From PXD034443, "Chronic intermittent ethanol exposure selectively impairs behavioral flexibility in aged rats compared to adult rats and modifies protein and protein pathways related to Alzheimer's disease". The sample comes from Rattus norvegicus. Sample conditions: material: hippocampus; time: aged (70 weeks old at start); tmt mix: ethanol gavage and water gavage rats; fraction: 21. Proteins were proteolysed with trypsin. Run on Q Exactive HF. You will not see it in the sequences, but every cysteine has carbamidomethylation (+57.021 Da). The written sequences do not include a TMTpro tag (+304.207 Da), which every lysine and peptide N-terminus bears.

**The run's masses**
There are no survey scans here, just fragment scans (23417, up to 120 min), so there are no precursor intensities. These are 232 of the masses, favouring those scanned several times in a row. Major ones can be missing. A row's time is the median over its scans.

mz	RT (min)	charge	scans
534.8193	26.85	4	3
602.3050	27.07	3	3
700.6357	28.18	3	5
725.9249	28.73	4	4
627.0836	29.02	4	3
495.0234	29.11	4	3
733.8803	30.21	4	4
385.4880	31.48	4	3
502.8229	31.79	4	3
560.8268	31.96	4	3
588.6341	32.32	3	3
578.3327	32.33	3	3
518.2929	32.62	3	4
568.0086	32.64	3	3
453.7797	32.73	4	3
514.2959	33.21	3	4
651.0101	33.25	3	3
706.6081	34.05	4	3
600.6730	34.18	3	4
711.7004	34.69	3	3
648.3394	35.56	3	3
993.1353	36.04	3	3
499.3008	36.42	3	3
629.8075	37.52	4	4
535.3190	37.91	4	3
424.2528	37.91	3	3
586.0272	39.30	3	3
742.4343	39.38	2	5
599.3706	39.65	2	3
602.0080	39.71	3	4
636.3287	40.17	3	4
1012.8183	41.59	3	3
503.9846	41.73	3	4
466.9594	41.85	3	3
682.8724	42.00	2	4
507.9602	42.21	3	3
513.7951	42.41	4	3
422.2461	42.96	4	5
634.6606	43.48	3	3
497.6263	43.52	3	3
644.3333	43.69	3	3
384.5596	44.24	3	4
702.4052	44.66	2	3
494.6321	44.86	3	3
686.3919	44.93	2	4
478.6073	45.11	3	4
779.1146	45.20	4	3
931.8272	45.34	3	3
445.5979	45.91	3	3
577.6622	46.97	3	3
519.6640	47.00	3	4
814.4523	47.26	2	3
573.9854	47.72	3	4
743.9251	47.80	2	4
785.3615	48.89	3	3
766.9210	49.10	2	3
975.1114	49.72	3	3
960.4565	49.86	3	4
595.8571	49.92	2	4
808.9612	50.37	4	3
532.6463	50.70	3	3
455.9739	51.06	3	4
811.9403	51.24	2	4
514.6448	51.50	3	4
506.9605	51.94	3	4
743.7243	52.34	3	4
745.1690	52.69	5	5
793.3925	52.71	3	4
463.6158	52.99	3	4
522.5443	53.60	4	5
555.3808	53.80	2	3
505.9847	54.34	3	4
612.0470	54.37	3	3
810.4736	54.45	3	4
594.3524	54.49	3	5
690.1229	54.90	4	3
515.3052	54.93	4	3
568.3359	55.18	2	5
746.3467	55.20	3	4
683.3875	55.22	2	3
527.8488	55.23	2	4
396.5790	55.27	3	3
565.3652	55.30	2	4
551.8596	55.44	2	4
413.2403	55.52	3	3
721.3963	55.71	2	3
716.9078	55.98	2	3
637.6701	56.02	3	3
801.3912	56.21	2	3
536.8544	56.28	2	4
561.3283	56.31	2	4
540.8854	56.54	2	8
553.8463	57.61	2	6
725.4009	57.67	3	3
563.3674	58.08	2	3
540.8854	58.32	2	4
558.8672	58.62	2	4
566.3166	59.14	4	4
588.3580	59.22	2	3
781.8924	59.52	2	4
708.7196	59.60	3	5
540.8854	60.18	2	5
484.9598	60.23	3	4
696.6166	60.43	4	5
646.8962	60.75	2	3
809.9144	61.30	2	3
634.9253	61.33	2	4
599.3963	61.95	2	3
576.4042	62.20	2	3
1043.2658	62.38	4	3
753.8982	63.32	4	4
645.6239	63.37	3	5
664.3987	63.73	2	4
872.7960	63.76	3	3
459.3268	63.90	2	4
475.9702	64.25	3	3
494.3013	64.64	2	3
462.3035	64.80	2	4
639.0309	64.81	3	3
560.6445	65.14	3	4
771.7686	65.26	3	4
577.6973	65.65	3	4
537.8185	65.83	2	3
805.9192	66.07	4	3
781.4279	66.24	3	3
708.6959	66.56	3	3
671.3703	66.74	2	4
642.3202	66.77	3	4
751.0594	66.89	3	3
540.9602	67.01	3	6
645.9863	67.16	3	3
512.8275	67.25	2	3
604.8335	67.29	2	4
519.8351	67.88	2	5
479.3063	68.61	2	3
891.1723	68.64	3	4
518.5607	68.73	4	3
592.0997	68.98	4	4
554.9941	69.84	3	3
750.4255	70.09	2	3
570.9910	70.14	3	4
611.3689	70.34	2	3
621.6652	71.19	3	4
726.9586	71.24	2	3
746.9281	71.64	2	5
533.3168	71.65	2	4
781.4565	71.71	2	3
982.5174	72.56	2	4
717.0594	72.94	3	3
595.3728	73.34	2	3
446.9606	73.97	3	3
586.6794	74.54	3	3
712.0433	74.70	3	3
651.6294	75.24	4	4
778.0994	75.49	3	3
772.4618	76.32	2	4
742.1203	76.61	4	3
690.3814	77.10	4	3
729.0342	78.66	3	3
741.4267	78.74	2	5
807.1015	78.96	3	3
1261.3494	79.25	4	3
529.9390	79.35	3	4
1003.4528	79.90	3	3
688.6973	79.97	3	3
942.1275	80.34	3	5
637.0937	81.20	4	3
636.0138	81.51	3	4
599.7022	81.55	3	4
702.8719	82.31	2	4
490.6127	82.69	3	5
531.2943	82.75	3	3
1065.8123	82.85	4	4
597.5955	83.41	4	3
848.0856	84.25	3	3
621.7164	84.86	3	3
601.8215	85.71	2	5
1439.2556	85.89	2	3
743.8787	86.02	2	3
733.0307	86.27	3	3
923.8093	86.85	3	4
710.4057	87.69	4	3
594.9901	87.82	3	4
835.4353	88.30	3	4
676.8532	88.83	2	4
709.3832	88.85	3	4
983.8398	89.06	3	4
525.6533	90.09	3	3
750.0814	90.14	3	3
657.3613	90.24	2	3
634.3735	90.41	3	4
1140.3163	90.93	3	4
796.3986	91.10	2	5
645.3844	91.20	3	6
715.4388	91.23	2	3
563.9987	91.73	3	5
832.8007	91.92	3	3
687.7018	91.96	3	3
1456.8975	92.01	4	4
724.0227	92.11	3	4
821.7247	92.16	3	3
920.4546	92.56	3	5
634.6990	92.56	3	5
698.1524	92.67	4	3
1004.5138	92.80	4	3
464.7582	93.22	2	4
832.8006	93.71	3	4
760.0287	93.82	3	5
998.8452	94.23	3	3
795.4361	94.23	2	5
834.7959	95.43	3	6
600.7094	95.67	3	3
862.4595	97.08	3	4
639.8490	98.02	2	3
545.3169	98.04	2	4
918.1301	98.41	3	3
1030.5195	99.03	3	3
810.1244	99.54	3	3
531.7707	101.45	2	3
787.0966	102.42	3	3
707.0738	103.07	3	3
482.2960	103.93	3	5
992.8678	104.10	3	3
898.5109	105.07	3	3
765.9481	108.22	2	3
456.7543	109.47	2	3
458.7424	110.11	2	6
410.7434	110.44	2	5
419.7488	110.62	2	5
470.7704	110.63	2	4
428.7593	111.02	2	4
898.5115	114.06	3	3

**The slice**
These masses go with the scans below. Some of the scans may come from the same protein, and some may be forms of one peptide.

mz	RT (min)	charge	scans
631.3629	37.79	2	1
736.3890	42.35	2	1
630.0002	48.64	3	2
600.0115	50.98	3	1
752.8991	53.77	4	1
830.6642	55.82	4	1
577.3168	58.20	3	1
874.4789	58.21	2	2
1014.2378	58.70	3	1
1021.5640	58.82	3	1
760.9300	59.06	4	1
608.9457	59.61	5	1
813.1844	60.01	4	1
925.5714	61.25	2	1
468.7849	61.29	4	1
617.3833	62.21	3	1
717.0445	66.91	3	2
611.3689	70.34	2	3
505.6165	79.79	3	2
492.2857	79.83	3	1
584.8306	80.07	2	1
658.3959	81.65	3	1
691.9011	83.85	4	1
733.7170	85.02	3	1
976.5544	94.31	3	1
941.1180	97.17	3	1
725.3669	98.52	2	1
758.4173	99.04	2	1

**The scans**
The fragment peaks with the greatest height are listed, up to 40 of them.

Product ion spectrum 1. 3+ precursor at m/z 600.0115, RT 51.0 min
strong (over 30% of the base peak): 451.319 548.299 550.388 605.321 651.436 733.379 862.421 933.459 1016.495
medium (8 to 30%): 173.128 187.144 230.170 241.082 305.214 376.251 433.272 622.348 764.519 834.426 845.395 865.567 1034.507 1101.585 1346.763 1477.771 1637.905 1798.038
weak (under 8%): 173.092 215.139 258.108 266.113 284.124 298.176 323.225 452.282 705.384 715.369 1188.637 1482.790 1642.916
Peaks accounted for: y1 at 451.319, y2 at 550.388, y3 at 651.436, y4 at 764.519, y5 at 865.567, b1 at 376.251, b2 at 433.272, b3 at 548.299, b4 at 605.321, b5 at 733.379, b6 at 862.421, b7 at 933.459, b8 at 1034.507, b5-H2O at 715.369, b6-NH3 at 845.395, b8-H2O at 1016.495, a5 at 705.384, a6 at 834.426, int(AT) at 173.092, int(TI-CO) at 187.144, int(TI) at 215.139, int(QE) at 258.108, cleaved tag at 305.214
Match: AGN(deam)GQEATITVK
Est. probability: 99%
Source protein: Heparan sulfate proteoglycan 2 (Hspg2, F1LTJ5)

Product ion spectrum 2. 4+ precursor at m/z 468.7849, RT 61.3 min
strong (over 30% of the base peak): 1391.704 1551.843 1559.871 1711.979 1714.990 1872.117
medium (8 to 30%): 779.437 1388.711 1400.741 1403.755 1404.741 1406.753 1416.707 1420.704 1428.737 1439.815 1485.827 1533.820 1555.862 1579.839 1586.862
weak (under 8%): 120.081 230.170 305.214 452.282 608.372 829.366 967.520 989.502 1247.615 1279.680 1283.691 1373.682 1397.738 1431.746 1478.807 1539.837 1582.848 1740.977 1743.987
Peaks accounted for: no assignments
Match: unidentified

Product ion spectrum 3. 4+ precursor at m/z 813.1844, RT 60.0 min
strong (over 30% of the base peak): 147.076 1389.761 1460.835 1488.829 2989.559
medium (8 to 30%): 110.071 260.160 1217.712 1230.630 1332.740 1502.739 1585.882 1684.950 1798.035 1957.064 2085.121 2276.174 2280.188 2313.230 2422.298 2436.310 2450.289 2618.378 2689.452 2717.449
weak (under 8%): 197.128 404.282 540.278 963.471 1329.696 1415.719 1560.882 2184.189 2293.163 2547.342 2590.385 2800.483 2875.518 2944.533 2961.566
Peaks accounted for: y1 at 147.076, y2 at 260.160, b1 at 404.282, b5 at 1217.712, b6 at 1332.740, b7 at 1389.761, b8 at 1488.829, b9 at 1585.882, b10 at 1684.950, b11 at 1798.035, a8 at 1460.835, int(VP) at 197.128, int(PAVTGN) at 540.278, imm(H) at 110.071
Match: VHKEDDGVPVICQVEHPAVTGNLQ
Est. probability: 90%
Source protein: Cell adhesion molecule 1 (Cadm1, Q6AYP5)

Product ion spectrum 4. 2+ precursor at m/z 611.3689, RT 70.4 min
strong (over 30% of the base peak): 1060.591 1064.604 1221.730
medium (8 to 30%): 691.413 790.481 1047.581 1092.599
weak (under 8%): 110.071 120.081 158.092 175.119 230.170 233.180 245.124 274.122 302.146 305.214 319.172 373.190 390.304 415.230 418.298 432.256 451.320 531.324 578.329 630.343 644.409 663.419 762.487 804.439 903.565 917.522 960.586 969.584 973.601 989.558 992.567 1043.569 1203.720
Peaks accounted for: y1 at 175.119, y3 at 319.172, y4 at 432.256, y5 at 531.324, y6 at 644.409, y7 at 804.439, b1 at 418.298, b2 at 578.329, b3 at 691.413, b4 at 790.481, b5 at 903.565, b6 at 960.586, y1-NH3 at 158.092, y2-NH3 at 245.124, y3-NH3 at 302.146, y4-NH3 at 415.230, a1 at 390.304, a3 at 663.419, a4 at 762.487, parent at 1221.730, cleaved tag at 305.214
Match: LCLVIGSR
Est. probability: 99%
Source protein: Selenocysteine-specific elongation factor (Eefsec, A0A8I6AN39)

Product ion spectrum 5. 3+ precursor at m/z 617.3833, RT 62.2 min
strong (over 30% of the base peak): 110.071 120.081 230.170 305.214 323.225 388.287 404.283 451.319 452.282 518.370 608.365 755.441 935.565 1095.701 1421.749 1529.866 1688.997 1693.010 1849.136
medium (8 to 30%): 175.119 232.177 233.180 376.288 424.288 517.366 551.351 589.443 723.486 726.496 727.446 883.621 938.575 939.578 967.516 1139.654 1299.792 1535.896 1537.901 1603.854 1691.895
Peaks accounted for: y1 at 451.319, y2 at 883.621, y4 at 1095.701, y6 at 1299.792, b1 at 452.282, b2 at 551.351, b4 at 755.441, b6 at 967.516, a1 at 424.288, a4 at 727.446, imm(F) at 120.081, cleaved tag at 305.214
Match: FVGFPDKK
Est. probability: 99%
Source protein: Hyaluronan and proteoglycan link protein 1 (Hapln1, P03994)

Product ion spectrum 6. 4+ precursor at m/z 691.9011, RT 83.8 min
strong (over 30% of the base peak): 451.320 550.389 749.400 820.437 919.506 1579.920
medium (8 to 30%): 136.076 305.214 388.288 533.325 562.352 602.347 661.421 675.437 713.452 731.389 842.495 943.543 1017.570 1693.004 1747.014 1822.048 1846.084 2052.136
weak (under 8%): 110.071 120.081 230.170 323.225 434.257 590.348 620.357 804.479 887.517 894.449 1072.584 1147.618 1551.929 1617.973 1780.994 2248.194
Peaks accounted for: y1 at 451.320, y2 at 550.389, y3 at 713.452, y4 at 842.495, y5 at 943.543, y6 at 1072.584, y8 at 1617.973, y9 at 1747.014, y10 at 1846.084, b1 at 434.257, b2 at 533.325, b3 at 620.357, b4 at 749.400, b5 at 820.437, b6 at 919.506, b8 at 1147.618, b9 at 1579.920, b10 at 1693.004, b11 at 1822.048, b13 at 2052.136, b3-H2O at 602.347, b4-H2O at 731.389, b13-H2O²⁺ at 1017.570, a9 at 1551.929, int(EK) at 562.352, int(VEK) at 661.421, int(EKL) at 675.437, int(EKLE) at 804.479, imm(Y) at 136.076, cleaved tag at 305.214
Match: EVSEAVVEKLETEYVK
Est. probability: 99%
Source protein: Heparan sulfate proteoglycan 2 (Hspg2, F1LTJ5)

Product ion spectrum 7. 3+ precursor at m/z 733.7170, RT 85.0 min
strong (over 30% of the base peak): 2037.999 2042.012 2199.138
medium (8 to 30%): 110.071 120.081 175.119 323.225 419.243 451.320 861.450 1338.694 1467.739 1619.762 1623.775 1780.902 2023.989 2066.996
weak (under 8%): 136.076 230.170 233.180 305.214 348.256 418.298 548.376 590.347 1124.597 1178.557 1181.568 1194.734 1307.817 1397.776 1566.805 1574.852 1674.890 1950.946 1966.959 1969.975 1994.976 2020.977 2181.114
Peaks accounted for: y1 at 175.119, y3 at 419.243, y7 at 861.450, b1 at 418.298, b9 at 1338.694, b10 at 1467.739, b11 at 1566.805, b13 at 1780.902, parent at 2199.138, cleaved tag at 305.214
Match: LQQTQAQVDEVVDIMR + a sodium ion in place of a proton (+21.982 Da) (site open)
Est. probability: 40%
Source protein: Vesicle-associated membrane protein 2 (Vamp2, P63045), if the peptide is right

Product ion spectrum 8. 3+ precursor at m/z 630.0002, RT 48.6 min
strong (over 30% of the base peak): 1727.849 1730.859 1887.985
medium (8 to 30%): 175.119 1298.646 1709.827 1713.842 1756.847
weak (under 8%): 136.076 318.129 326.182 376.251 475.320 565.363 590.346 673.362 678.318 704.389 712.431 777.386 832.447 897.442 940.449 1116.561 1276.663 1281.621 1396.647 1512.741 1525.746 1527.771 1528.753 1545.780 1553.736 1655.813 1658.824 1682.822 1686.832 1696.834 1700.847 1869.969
Peaks accounted for: no assignments
Match: unknown

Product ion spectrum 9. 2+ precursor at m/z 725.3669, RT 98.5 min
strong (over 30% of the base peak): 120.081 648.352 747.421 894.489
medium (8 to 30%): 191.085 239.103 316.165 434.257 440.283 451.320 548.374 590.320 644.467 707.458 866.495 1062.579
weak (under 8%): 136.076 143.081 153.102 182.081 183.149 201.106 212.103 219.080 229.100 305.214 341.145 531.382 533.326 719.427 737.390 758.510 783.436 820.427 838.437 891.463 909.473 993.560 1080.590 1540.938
Peaks accounted for: y1 at 182.081, y2 at 239.103, b1 at 434.257, b2 at 533.326, b3 at 648.352, b4 at 747.421, b5 at 894.489, b6 at 993.560, b7 at 1080.590, b7-H2O at 1062.579, a4 at 719.427, a5 at 866.495, int(SM-CO) at 191.085, int(SM) at 219.080, imm(F) at 120.081, imm(Y) at 136.076, cleaved tag at 305.214
Match: EVDVFVSMGY
Est. probability: 99%
Source protein: Hyaluronan and proteoglycan link protein 1 (Hapln1, P03994)

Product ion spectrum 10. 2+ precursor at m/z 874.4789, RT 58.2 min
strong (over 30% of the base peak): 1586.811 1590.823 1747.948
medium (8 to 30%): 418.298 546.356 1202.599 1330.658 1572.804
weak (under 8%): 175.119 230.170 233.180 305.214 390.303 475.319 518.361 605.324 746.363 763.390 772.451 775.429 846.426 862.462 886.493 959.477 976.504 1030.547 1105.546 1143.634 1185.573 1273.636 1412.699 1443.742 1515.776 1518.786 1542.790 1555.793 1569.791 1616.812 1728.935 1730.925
Peaks accounted for: y1 at 175.119, y5 at 605.324, y7 at 775.429, y8 at 862.462, y9 at 976.504, y10 at 1105.546, y11 at 1202.599, y12 at 1273.636, y13 at 1330.658, b1 at 418.298, b2 at 475.319, b3 at 546.356, b5 at 772.451, b6 at 886.493, b8 at 1030.547, b9 at 1143.634, y9-NH3 at 959.477, y11-NH3 at 1185.573, a1 at 390.303, a3 at 518.361, parent at 1747.948, cleaved tag at 305.214
Match: LGAPENSGISTLER
Est. probability: 99%
Source protein: FERM, ARHGEF and pleckstrin domain-containing protein 1 (Farp1, F1LYQ8)

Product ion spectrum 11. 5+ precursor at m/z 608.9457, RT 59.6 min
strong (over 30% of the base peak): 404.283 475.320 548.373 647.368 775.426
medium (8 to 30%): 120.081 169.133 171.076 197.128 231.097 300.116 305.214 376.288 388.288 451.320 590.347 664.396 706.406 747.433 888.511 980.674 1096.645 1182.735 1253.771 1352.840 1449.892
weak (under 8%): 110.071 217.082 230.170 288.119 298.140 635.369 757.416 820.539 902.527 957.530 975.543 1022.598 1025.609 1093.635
Peaks accounted for: y1 at 451.320, y2 at 548.373, y3 at 980.674, y5 at 1182.735, y6 at 1253.771, y7 at 1352.840, y8 at 1449.892, b1 at 404.283, b2 at 475.320, b3 at 590.347, b4 at 647.368, b5 at 775.426, b6 at 888.511, b7 at 975.543, b5-H2O at 757.416, b7-H2O at 957.530, a1 at 376.288, a5 at 747.433, int(PV-CO) at 169.133, int(PV) at 197.128, int(SE) at 217.082, int(TE) at 231.097, int(SEA) at 288.119, int(EAP) at 298.140, int(SDK) at 635.369, int(ASDK) at 706.406, int(PVASDK) at 902.527, cleaved tag at 305.214
Match: VADGQISTEVSEAPVASDKPK
Est. probability: 99%
Source protein: Sodium- and chloride-dependent GABA transporter 1 (Slc6a1, P23978)

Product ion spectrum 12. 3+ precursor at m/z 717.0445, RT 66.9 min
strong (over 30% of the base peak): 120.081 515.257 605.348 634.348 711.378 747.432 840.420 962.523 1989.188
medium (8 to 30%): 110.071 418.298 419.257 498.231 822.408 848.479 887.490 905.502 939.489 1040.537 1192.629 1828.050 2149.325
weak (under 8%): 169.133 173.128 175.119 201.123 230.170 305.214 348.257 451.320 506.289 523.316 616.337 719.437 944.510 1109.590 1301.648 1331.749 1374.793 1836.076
Peaks accounted for: y1 at 175.119, y5 at 515.257, y7 at 711.378, y8 at 840.420, y9 at 939.489, y10 at 1040.537, y13 at 1301.648, b1 at 419.257, b2 at 506.289, b3 at 634.348, b4 at 747.432, b5 at 848.479, b6 at 905.502, b7 at 962.523, b8 at 1109.590, y5-NH3 at 498.231, b3-H2O at 616.337, b6-H2O at 887.490, b7-H2O at 944.510, b9-H2O at 1192.629, a4 at 719.437, int(TV-CO) at 173.128, int(TV) at 201.123, imm(F) at 120.081, cleaved tag at 305.214
Match: NSQLTGGFTVEPVPDGAR
Est. probability: 99%
Source protein: Heparan sulfate proteoglycan 2 (Hspg2, F1LTJ5)

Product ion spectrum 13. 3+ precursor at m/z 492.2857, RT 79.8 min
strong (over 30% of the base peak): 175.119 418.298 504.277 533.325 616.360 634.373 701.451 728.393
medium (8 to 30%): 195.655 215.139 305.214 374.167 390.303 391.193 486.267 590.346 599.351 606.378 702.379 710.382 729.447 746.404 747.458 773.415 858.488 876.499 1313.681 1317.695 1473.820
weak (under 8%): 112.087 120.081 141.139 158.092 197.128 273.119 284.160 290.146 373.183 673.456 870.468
Peaks accounted for: no assignments
Match: no peptide assigned

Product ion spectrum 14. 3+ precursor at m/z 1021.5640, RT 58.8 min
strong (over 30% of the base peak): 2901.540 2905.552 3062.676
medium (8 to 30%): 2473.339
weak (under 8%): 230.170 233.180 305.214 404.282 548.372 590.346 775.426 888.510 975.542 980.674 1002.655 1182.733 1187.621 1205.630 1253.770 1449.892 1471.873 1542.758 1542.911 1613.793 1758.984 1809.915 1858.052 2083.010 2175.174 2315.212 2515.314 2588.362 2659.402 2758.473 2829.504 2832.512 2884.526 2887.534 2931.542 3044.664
Compared with scan 11, the neutral mass is about 21.98 Da heavier. Shared peaks include scan 11's b5, b6, b7, y2, y3, y5, y6 and y8.
Peaks accounted for: y2 at 548.372, y3 at 980.674, y5 at 1182.733, y6 at 1253.770, y8 at 1449.892, y11 at 1758.984, y12 at 1858.052, y15 at 2175.174, y18 at 2473.339, y19 at 2588.362, y20 at 2659.402, b1 at 404.282, b3 at 590.346, b5 at 775.426, b6 at 888.510, b7 at 975.542, b9 at 1205.630, b12 at 1542.758, b13 at 1613.793, b15 at 1809.915, b18 at 2083.010, b19 at 2515.314, b9-H2O at 1187.621, parent at 3062.676, cleaved tag at 305.214
Match: VADGQISTEVSEAPVASDKPK plus a sodium ion in place of a proton (+21.982 Da), site not determined
Est. probability: 90%
Source protein: Sodium- and chloride-dependent GABA transporter 1 (Slc6a1, P23978)

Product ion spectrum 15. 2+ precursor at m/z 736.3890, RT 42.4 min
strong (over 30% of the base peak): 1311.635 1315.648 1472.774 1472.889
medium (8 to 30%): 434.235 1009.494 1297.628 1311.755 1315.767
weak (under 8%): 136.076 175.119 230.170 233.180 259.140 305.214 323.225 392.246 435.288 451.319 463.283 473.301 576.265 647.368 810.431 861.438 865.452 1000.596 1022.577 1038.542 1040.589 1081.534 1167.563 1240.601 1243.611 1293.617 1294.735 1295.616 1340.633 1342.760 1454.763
Peaks accounted for: y1 at 175.119, y4 at 434.235, y9 at 1009.494, b1 at 392.246, b2 at 463.283, b4 at 647.368, b5 at 810.431, b7 at 1038.542, y2-NH3 at 259.140, a2 at 435.288, imm(Y) at 136.076, cleaved tag at 305.214
Match: SAPSYLDSATR
Est. probability: 99%
Source protein: Protein phosphatase 6, regulatory subunit 1 (Ppp6r1, A0ABK0LTU6)

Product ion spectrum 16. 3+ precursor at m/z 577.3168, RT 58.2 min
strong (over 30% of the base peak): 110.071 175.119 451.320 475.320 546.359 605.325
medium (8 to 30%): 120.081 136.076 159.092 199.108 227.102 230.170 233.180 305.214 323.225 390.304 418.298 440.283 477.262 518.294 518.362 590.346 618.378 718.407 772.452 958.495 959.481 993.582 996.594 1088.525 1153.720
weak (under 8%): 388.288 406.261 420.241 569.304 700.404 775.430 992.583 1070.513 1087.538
Against scan 10, the neutral mass is about 18.01 Da lighter. Shared peaks include scan 10's b1, b2, b3, b5, y1, y5 and y7. Shifted by that mass: that scan's y9 to 958.495, y10 to 1087.538.
Peaks accounted for: y1 at 175.119, y4 at 518.294, y5 at 605.325, y6 at 718.407, y7 at 775.430, y9 at 958.495, y10 at 1087.538, b1 at 418.298, b2 at 475.320, b3 at 546.359, b5 at 772.452, y6-H2O at 700.404, y10-NH3 at 1070.513, a1 at 390.304, a3 at 518.362, int(PE-CO) at 199.108, int(PE) at 227.102, cleaved tag at 305.214
Match: LGAPENS(-h2o)GISTLER
Est. probability: 85%
Source protein: FERM, ARHGEF and pleckstrin domain-containing protein 1 (Farp1, F1LYQ8)

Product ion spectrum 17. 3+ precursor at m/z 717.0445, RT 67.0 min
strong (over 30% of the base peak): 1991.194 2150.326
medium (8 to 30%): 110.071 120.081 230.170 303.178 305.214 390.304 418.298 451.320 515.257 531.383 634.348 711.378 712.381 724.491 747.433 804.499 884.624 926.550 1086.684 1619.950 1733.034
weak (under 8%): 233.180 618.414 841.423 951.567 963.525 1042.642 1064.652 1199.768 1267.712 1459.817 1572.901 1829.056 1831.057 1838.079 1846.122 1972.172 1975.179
The same precursor as scan 12 and at about the same time. The peaks in common include that scan's b3, b4, y5 and y7.
Peaks accounted for: y3 at 303.178, y5 at 515.257, y7 at 711.378, b3 at 634.348, b4 at 747.433, imm(F) at 120.081, cleaved tag at 305.214
Match: NSQLTGGFTVEPVPDGAR
Est. probability: 90%
Source protein: Heparan sulfate proteoglycan 2 (Hspg2, F1LTJ5)

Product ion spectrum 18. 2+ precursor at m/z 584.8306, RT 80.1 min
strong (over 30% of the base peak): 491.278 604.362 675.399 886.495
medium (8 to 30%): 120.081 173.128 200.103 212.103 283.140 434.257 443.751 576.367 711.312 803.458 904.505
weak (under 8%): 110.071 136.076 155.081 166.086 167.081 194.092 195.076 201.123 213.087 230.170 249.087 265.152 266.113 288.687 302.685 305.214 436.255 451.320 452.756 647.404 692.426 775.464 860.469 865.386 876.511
Peaks accounted for: y1 at 166.086, y2 at 265.152, b1 at 434.257, b2 at 491.278, b3 at 604.362, b4 at 675.399, b5 at 803.458, b6 at 904.505, b6-H2O at 886.495, a3 at 576.367, a4 at 647.404, a5 at 775.464, a6 at 876.511, int(TV-CO) at 173.128, int(AQ) at 200.103, int(TV) at 201.123, imm(F) at 120.081, cleaved tag at 305.214
Match: EGIAQTVF
Est. probability: 99%
Source protein: Glutathione synthetase (Gss, P46413)

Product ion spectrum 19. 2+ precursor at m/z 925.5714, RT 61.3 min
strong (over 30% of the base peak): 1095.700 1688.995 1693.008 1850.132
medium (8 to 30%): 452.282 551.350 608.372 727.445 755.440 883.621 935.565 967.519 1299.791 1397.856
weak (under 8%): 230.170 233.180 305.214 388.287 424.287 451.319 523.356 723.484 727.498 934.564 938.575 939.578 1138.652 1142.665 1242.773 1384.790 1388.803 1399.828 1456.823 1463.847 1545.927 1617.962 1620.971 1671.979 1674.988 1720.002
The same neutral mass as scan 5, at another charge. The peaks in common include scan 5's b1, b2, b4, b6, y1, y2, y4 and y6.
Peaks accounted for: y1 at 451.319, y2 at 883.621, y4 at 1095.700, y5 at 1242.773, y6 at 1299.791, b1 at 452.282, b2 at 551.350, b3 at 608.372, b4 at 755.440, b6 at 967.519, b7 at 1399.828, a1 at 424.287, a2 at 523.356, a4 at 727.445, parent at 1850.132, cleaved tag at 305.214
Match: FVGFPDKK
Est. probability: 99%
Source protein: Hyaluronan and proteoglycan link protein 1 (Hapln1, P03994)

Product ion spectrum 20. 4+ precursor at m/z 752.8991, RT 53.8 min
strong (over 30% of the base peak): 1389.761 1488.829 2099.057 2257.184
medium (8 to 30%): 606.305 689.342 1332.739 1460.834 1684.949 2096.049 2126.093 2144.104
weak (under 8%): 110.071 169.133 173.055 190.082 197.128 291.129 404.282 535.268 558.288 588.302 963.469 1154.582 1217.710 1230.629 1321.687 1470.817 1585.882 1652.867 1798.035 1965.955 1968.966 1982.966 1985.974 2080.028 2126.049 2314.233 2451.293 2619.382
Against scan 3, the neutral mass is about 241.14 Da lighter. Recurring here: scan 3's b1, b5, b6, b7, b8, b9, b10 and b11.
Peaks accounted for: y2 at 190.082, y3 at 291.129, y6 at 558.288, b1 at 404.282, b5 at 1217.710, b6 at 1332.739, b7 at 1389.761, b8 at 1488.829, b9 at 1585.882, b10 at 1684.949, b11 at 1798.035, b15 at 2314.233, b16 at 2451.293, b18 at 2619.382, y2-NH3 at 173.055, b8-H2O at 1470.817, a8 at 1460.834, imm(H) at 110.071
Match: VHKEDDGVPVICQVEHPAVTGN
Est. probability: 99%
Source protein: Cell adhesion molecule 1 (Cadm1, Q6AYP5)

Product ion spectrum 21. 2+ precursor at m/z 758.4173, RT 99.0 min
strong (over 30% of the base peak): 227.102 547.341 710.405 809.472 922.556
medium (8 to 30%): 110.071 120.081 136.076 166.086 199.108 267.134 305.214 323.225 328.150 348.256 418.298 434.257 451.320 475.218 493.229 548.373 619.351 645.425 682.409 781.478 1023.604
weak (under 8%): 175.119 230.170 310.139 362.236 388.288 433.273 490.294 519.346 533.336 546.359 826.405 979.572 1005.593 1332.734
Peaks accounted for: y1 at 166.086, y2 at 267.134, y4 at 493.229, b1 at 434.257, b2 at 547.341, b3 at 710.405, b4 at 809.472, b5 at 922.556, b6 at 1023.604, y4-H2O at 475.218, b6-H2O at 1005.593, b9-H2O at 1332.734, a2 at 519.346, a3 at 682.409, a4 at 781.478, int(TP) at 199.108, int(PE) at 227.102, int(TPE-H2O) at 310.139, int(TPE) at 328.150, imm(F) at 120.081, imm(Y) at 136.076, cleaved tag at 305.214
Match: EIYVITPETF
Est. probability: 99%
Source protein: ATP synthase peripheral stalk subunit b, mitochondrial (Atp5pb, P19511)

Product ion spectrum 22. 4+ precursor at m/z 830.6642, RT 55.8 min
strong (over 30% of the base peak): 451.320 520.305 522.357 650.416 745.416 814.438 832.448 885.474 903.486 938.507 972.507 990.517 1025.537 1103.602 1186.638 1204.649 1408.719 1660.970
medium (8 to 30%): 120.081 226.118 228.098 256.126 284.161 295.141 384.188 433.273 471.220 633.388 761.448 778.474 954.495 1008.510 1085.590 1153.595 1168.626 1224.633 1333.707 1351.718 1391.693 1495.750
Peaks accounted for: y1 at 451.320, y2 at 522.357, y3 at 650.416, y4 at 778.474, y5 at 938.507, y6 at 1025.537, y7 at 1153.595, y8 at 1224.633, y11 at 1495.750, b1 at 433.273, b2 at 520.305, b4 at 745.416, b5 at 832.448, b6 at 903.486, b7 at 990.517, b8 at 1103.602, b9 at 1204.649, b10 at 1351.718, y3-NH3 at 633.388, y4-NH3 at 761.448, y6-NH3 at 1008.510, b5-H2O at 814.438, b6-H2O at 885.474, b7-H2O at 972.507, b8-H2O at 1085.590, b9-H2O at 1186.638, b10-H2O at 1333.707, int(PQ) at 226.118, int(PQSA) at 384.188, int(PQSAS) at 471.220, imm(F) at 120.081
Match: QSPQSASLTFGEGTESPSAQSCQQAK
Est. probability: 99%
Source protein: FERM, ARHGEF and pleckstrin domain-containing protein 1 (Farp1, F1LYQ8)

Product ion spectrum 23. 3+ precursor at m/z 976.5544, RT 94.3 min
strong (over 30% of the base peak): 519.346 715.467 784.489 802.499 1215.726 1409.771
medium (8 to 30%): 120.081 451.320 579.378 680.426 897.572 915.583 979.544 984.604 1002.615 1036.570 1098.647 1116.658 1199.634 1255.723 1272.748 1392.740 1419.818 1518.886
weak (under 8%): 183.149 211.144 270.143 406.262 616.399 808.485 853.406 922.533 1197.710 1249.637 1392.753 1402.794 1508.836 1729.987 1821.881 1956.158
Peaks accounted for: y1 at 451.320, y2 at 579.378, y3 at 680.426, y4 at 808.485, y5 at 922.533, y6 at 979.544, y7 at 1036.570, y8 at 1199.634, y10 at 1409.771, y11 at 1508.836, b1 at 406.262, b2 at 519.346, b3 at 616.399, b4 at 715.467, b5 at 802.499, b6 at 915.583, b7 at 1002.615, b8 at 1116.658, b9 at 1215.726, b10 at 1272.748, b11 at 1419.818, b12 at 1518.886, y10-NH3 at 1392.740, b5-H2O at 784.489, b6-H2O at 897.572, b7-H2O at 984.604, b8-H2O at 1098.647, b9-H2O at 1197.710, b10-NH3 at 1255.723, b11-NH3 at 1402.794, int(IP-CO) at 183.149, int(IP) at 211.144, imm(F) at 120.081
Match: TIPVSLSNVGFVPLYGGNQTQK
Est. probability: 99%
Source protein: Family with sequence similarity 169, member A (Fam169a, A0A8I6G2A6)

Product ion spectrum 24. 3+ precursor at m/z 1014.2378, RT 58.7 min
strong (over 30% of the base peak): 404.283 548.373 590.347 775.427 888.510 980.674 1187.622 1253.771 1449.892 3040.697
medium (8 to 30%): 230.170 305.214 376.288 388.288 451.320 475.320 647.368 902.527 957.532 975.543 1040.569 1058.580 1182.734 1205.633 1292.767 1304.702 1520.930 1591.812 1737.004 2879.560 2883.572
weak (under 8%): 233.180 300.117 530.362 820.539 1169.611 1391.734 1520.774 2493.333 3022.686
The same neutral mass as scan 11, in a different charge state. Recurring here: that scan's b6, b7, y1, y2, y3, y5, y6 and y8.
Peaks accounted for: y1 at 451.320, y2 at 548.373, y3 at 980.674, y5 at 1182.734, y6 at 1253.771, y8 at 1449.892, y9 at 1520.930, y11 at 1737.004, b1 at 404.283, b2 at 475.320, b3 at 590.347, b4 at 647.368, b5 at 775.427, b6 at 888.510, b7 at 975.543, b9 at 1205.633, b10 at 1304.702, b11 at 1391.734, b12 at 1520.774, b13 at 1591.812, b19 at 2493.333, y2-H2O at 530.362, b7-H2O at 957.532, b8-H2O at 1058.580, b9-H2O at 1187.622, a1 at 376.288, parent at 3040.697, int(PVASDK) at 902.527, cleaved tag at 305.214
Match: VADGQISTEVSEAPVASDKPK
Est. probability: 99%
Source protein: Sodium- and chloride-dependent GABA transporter 1 (Slc6a1, P23978)

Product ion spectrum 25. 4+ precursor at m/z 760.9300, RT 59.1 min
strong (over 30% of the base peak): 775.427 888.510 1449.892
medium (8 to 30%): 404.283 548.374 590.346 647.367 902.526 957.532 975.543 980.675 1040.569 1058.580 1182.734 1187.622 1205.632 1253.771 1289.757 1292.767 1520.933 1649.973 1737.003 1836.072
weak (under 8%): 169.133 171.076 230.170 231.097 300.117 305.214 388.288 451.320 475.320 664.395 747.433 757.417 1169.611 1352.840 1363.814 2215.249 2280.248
Same neutral mass as scan 24, in a different charge state and at about the same time. The peaks in common include that scan's y1, y2, y3, y5, y6, y8, y9 and y11.
Peaks accounted for: y1 at 451.320, y2 at 548.374, y3 at 980.675, y5 at 1182.734, y6 at 1253.771, y7 at 1352.840, y8 at 1449.892, y9 at 1520.933, y10 at 1649.973, y11 at 1737.003, y12 at 1836.072, b1 at 404.283, b2 at 475.320, b3 at 590.346, b4 at 647.367, b5 at 775.427, b6 at 888.510, b7 at 975.543, b9 at 1205.632, b5-H2O at 757.417, b7-H2O at 957.532, b8-H2O at 1058.580, b9-H2O at 1187.622, a5 at 747.433, int(TE) at 231.097, int(PVASDK) at 902.526, cleaved tag at 305.214
Match: VADGQISTEVSEAPVASDKPK
Est. probability: 99%
Source protein: Sodium- and chloride-dependent GABA transporter 1 (Slc6a1, P23978)

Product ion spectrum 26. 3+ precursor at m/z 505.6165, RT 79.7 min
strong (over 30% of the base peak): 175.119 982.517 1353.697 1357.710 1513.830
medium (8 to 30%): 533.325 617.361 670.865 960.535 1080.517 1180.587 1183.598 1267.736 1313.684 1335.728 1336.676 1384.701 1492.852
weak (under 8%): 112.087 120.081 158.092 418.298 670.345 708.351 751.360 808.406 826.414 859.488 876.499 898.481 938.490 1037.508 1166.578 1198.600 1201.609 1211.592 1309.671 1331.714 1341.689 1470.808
Peaks accounted for: y1 at 175.119, y5 at 617.361, y8 at 982.517, b1 at 418.298, b2 at 533.325, b5 at 898.481, y1-NH3 at 158.092, y6-NH3 at 751.360, y9-NH3 at 1080.517, imm(R-NH3) at 112.087
Match: IDTIEIITDR plus a sodium ion in place of a proton (+21.982 Da), site not determined
Est. probability: 40%
Source protein: Heterogeneous nuclear ribonucleoproteins A2/B1 (Hnrnpa2b1, A7VJC2), if the peptide is right

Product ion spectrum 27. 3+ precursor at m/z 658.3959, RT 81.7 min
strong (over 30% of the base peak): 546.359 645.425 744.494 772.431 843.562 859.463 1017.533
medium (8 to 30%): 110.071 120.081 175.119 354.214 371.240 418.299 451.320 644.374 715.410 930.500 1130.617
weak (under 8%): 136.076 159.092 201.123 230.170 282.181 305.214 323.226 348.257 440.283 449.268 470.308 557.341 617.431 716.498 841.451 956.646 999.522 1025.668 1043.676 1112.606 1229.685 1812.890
Peaks accounted for: y1 at 175.119, y3 at 371.240, y4 at 470.308, y5 at 557.341, y6 at 644.374, y7 at 715.410, y8 at 772.431, y9 at 859.463, y10 at 930.500, y11 at 1017.533, y12 at 1130.617, y13 at 1229.685, b1 at 418.299, b2 at 546.359, b3 at 645.425, b4 at 744.494, b5 at 843.562, b6 at 956.646, b7 at 1043.676, y3-NH3 at 354.214, y9-H2O at 841.451, y11-H2O at 999.522, y12-H2O at 1112.606, b7-H2O at 1025.668, a3 at 617.431, a4 at 716.498, int(LS) at 201.123, cleaved tag at 305.214
Match: IQVVVLSASGASSVPVR
Est. probability: 99%
Source protein: Heparan sulfate proteoglycan 2 (Hspg2, F1LTJ5)

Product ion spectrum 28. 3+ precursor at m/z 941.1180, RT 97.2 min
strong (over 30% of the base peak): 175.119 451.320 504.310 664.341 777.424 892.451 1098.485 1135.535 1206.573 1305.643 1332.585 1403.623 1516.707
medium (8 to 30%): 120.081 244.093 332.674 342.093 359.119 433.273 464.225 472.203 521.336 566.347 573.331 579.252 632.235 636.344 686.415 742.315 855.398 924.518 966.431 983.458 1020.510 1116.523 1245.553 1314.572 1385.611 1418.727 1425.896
Peaks accounted for: y1 at 175.119, y3 at 464.225, y4 at 579.252, y5 at 742.315, y6 at 855.398, y7 at 983.458, y8 at 1098.485, y9 at 1245.553, y10 at 1332.585, y11 at 1403.623, y12 at 1516.707, b1 at 433.273, b2 at 504.310, b3 at 664.341, b4 at 777.424, b5 at 892.451, b6 at 1020.510, b7 at 1135.535, b8 at 1206.573, b9 at 1305.643, b10 at 1418.727, y7-NH3 at 966.431, y10-H2O at 1314.572, y11-H2O at 1385.611, a3 at 636.344, int(DQ) at 244.093, int(DQD) at 359.119, int(LDQD) at 472.203, imm(F) at 120.081
Match: QACLDQDAVIASFDQLYDAW(diox)R
Est. probability: 90%
Source protein: Hyaluronan and proteoglycan link protein 1 (Hapln1, P03994)

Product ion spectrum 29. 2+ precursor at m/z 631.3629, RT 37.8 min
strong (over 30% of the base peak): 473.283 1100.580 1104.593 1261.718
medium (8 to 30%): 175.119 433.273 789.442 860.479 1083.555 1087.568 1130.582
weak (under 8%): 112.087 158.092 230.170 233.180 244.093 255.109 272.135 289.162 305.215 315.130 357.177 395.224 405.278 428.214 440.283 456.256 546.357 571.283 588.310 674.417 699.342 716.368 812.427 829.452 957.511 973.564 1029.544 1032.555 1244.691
Peaks accounted for: y1 at 175.119, y2 at 289.162, y4 at 473.283, y5 at 588.310, y6 at 716.368, y7 at 829.452, b1 at 433.273, b2 at 546.357, b3 at 674.417, b4 at 789.442, b5 at 860.479, b6 at 973.564, y1-NH3 at 158.092, y2-NH3 at 272.135, y4-NH3 at 456.256, y5-NH3 at 571.283, y6-NH3 at 699.342, y7-NH3 at 812.427, a1 at 405.278, parent at 1261.718, int(QDA) at 315.130, int(IQD) at 357.177, int(IQDA) at 428.214, imm(R-NH3) at 112.087, cleaved tag at 305.215
Match: QIQDAINR
Est. probability: 99%
Source protein: ATP synthase peripheral stalk subunit b, mitochondrial (Atp5pb, P19511)

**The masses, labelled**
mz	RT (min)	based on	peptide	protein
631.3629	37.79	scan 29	QIQDAINR	Atp5pb
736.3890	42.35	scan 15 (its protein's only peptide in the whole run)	SAPSYLDSATR	Ppp6r1 (rests on one peptide)
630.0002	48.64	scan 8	unlabelled	-
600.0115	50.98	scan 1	AGN(deam)GQEATITVK	Hspg2
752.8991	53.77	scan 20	VHKEDDGVPVICQVEHPAVTGN	Cadm1
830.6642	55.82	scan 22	QSPQSASLTFGEGTESPSAQSCQQAK	Farp1
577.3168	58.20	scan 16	LGAPENS(-h2o)GISTLER	Farp1
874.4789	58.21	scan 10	LGAPENSGISTLER	Farp1
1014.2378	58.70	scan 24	VADGQISTEVSEAPVASDKPK	Slc6a1
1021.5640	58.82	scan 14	VADGQISTEVSEAPVASDKPK + a sodium ion in place of a proton (+21.982 Da) (site open)	Slc6a1
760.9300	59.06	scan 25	VADGQISTEVSEAPVASDKPK	Slc6a1
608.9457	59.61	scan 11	VADGQISTEVSEAPVASDKPK	Slc6a1
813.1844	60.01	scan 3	VHKEDDGVPVICQVEHPAVTGNLQ	Cadm1
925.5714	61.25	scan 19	FVGFPDKK	Hapln1
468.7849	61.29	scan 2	unlabelled	-
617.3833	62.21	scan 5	FVGFPDKK	Hapln1
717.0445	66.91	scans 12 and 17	NSQLTGGFTVEPVPDGAR	Hspg2
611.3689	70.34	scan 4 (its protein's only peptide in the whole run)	LCLVIGSR	Eefsec (rests on one peptide)
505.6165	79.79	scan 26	IDTIEIITDR + a sodium ion in place of a proton (+21.982 Da) (site open) (only a guess)	Hnrnpa2b1, if the peptide is right
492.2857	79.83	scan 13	unlabelled	-
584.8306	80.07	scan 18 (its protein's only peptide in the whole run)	EGIAQTVF	Gss (rests on one peptide)
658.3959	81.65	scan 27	IQVVVLSASGASSVPVR	Hspg2
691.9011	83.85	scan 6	EVSEAVVEKLETEYVK	Hspg2
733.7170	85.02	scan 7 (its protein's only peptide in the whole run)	LQQTQAQVDEVVDIMR plus a sodium ion in place of a proton (+21.982 Da), site not determined (only a guess)	Vamp2, if the peptide is right (rests on one peptide)
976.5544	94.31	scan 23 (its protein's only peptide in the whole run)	TIPVSLSNVGFVPLYGGNQTQK	Fam169a (rests on one peptide)
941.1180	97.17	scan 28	QACLDQDAVIASFDQLYDAW(diox)R	Hapln1
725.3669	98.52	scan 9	EVDVFVSMGY	Hapln1
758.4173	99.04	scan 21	EIYVITPETF	Atp5pb

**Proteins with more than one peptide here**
- Scans 1, 6, 12, 17 and 27: 4 peptides of Heparan sulfate proteoglycan 2 (Hspg2, F1LTJ5). These scans cover residues 110-125, 1380-1397, 2053-2069 and 2329-2340 of its 4408 residues.
- Scans 3 and 20: 2 peptides of Cell adhesion molecule 1 (Cadm1, Q6AYP5). These scans cover residues 212-235 of its 476 residues.
- Scans 5, 9, 19 and 28: 3 peptides of Hyaluronan and proteoglycan link protein 1 (Hapln1, P03994). These scans cover residues 91-100, 179-199 and 334-341 of its 354 residues.
- Scans 10, 16 and 22: 2 peptides of FERM, ARHGEF and pleckstrin domain-containing protein 1 (Farp1, F1LYQ8). These scans cover residues 14-27 and 388-413 of its 1049 residues.
- Scans 21 and 29: 2 peptides of ATP synthase peripheral stalk subunit b, mitochondrial (Atp5pb, P19511). These scans cover residues 91-100 and 145-152 of its 256 residues.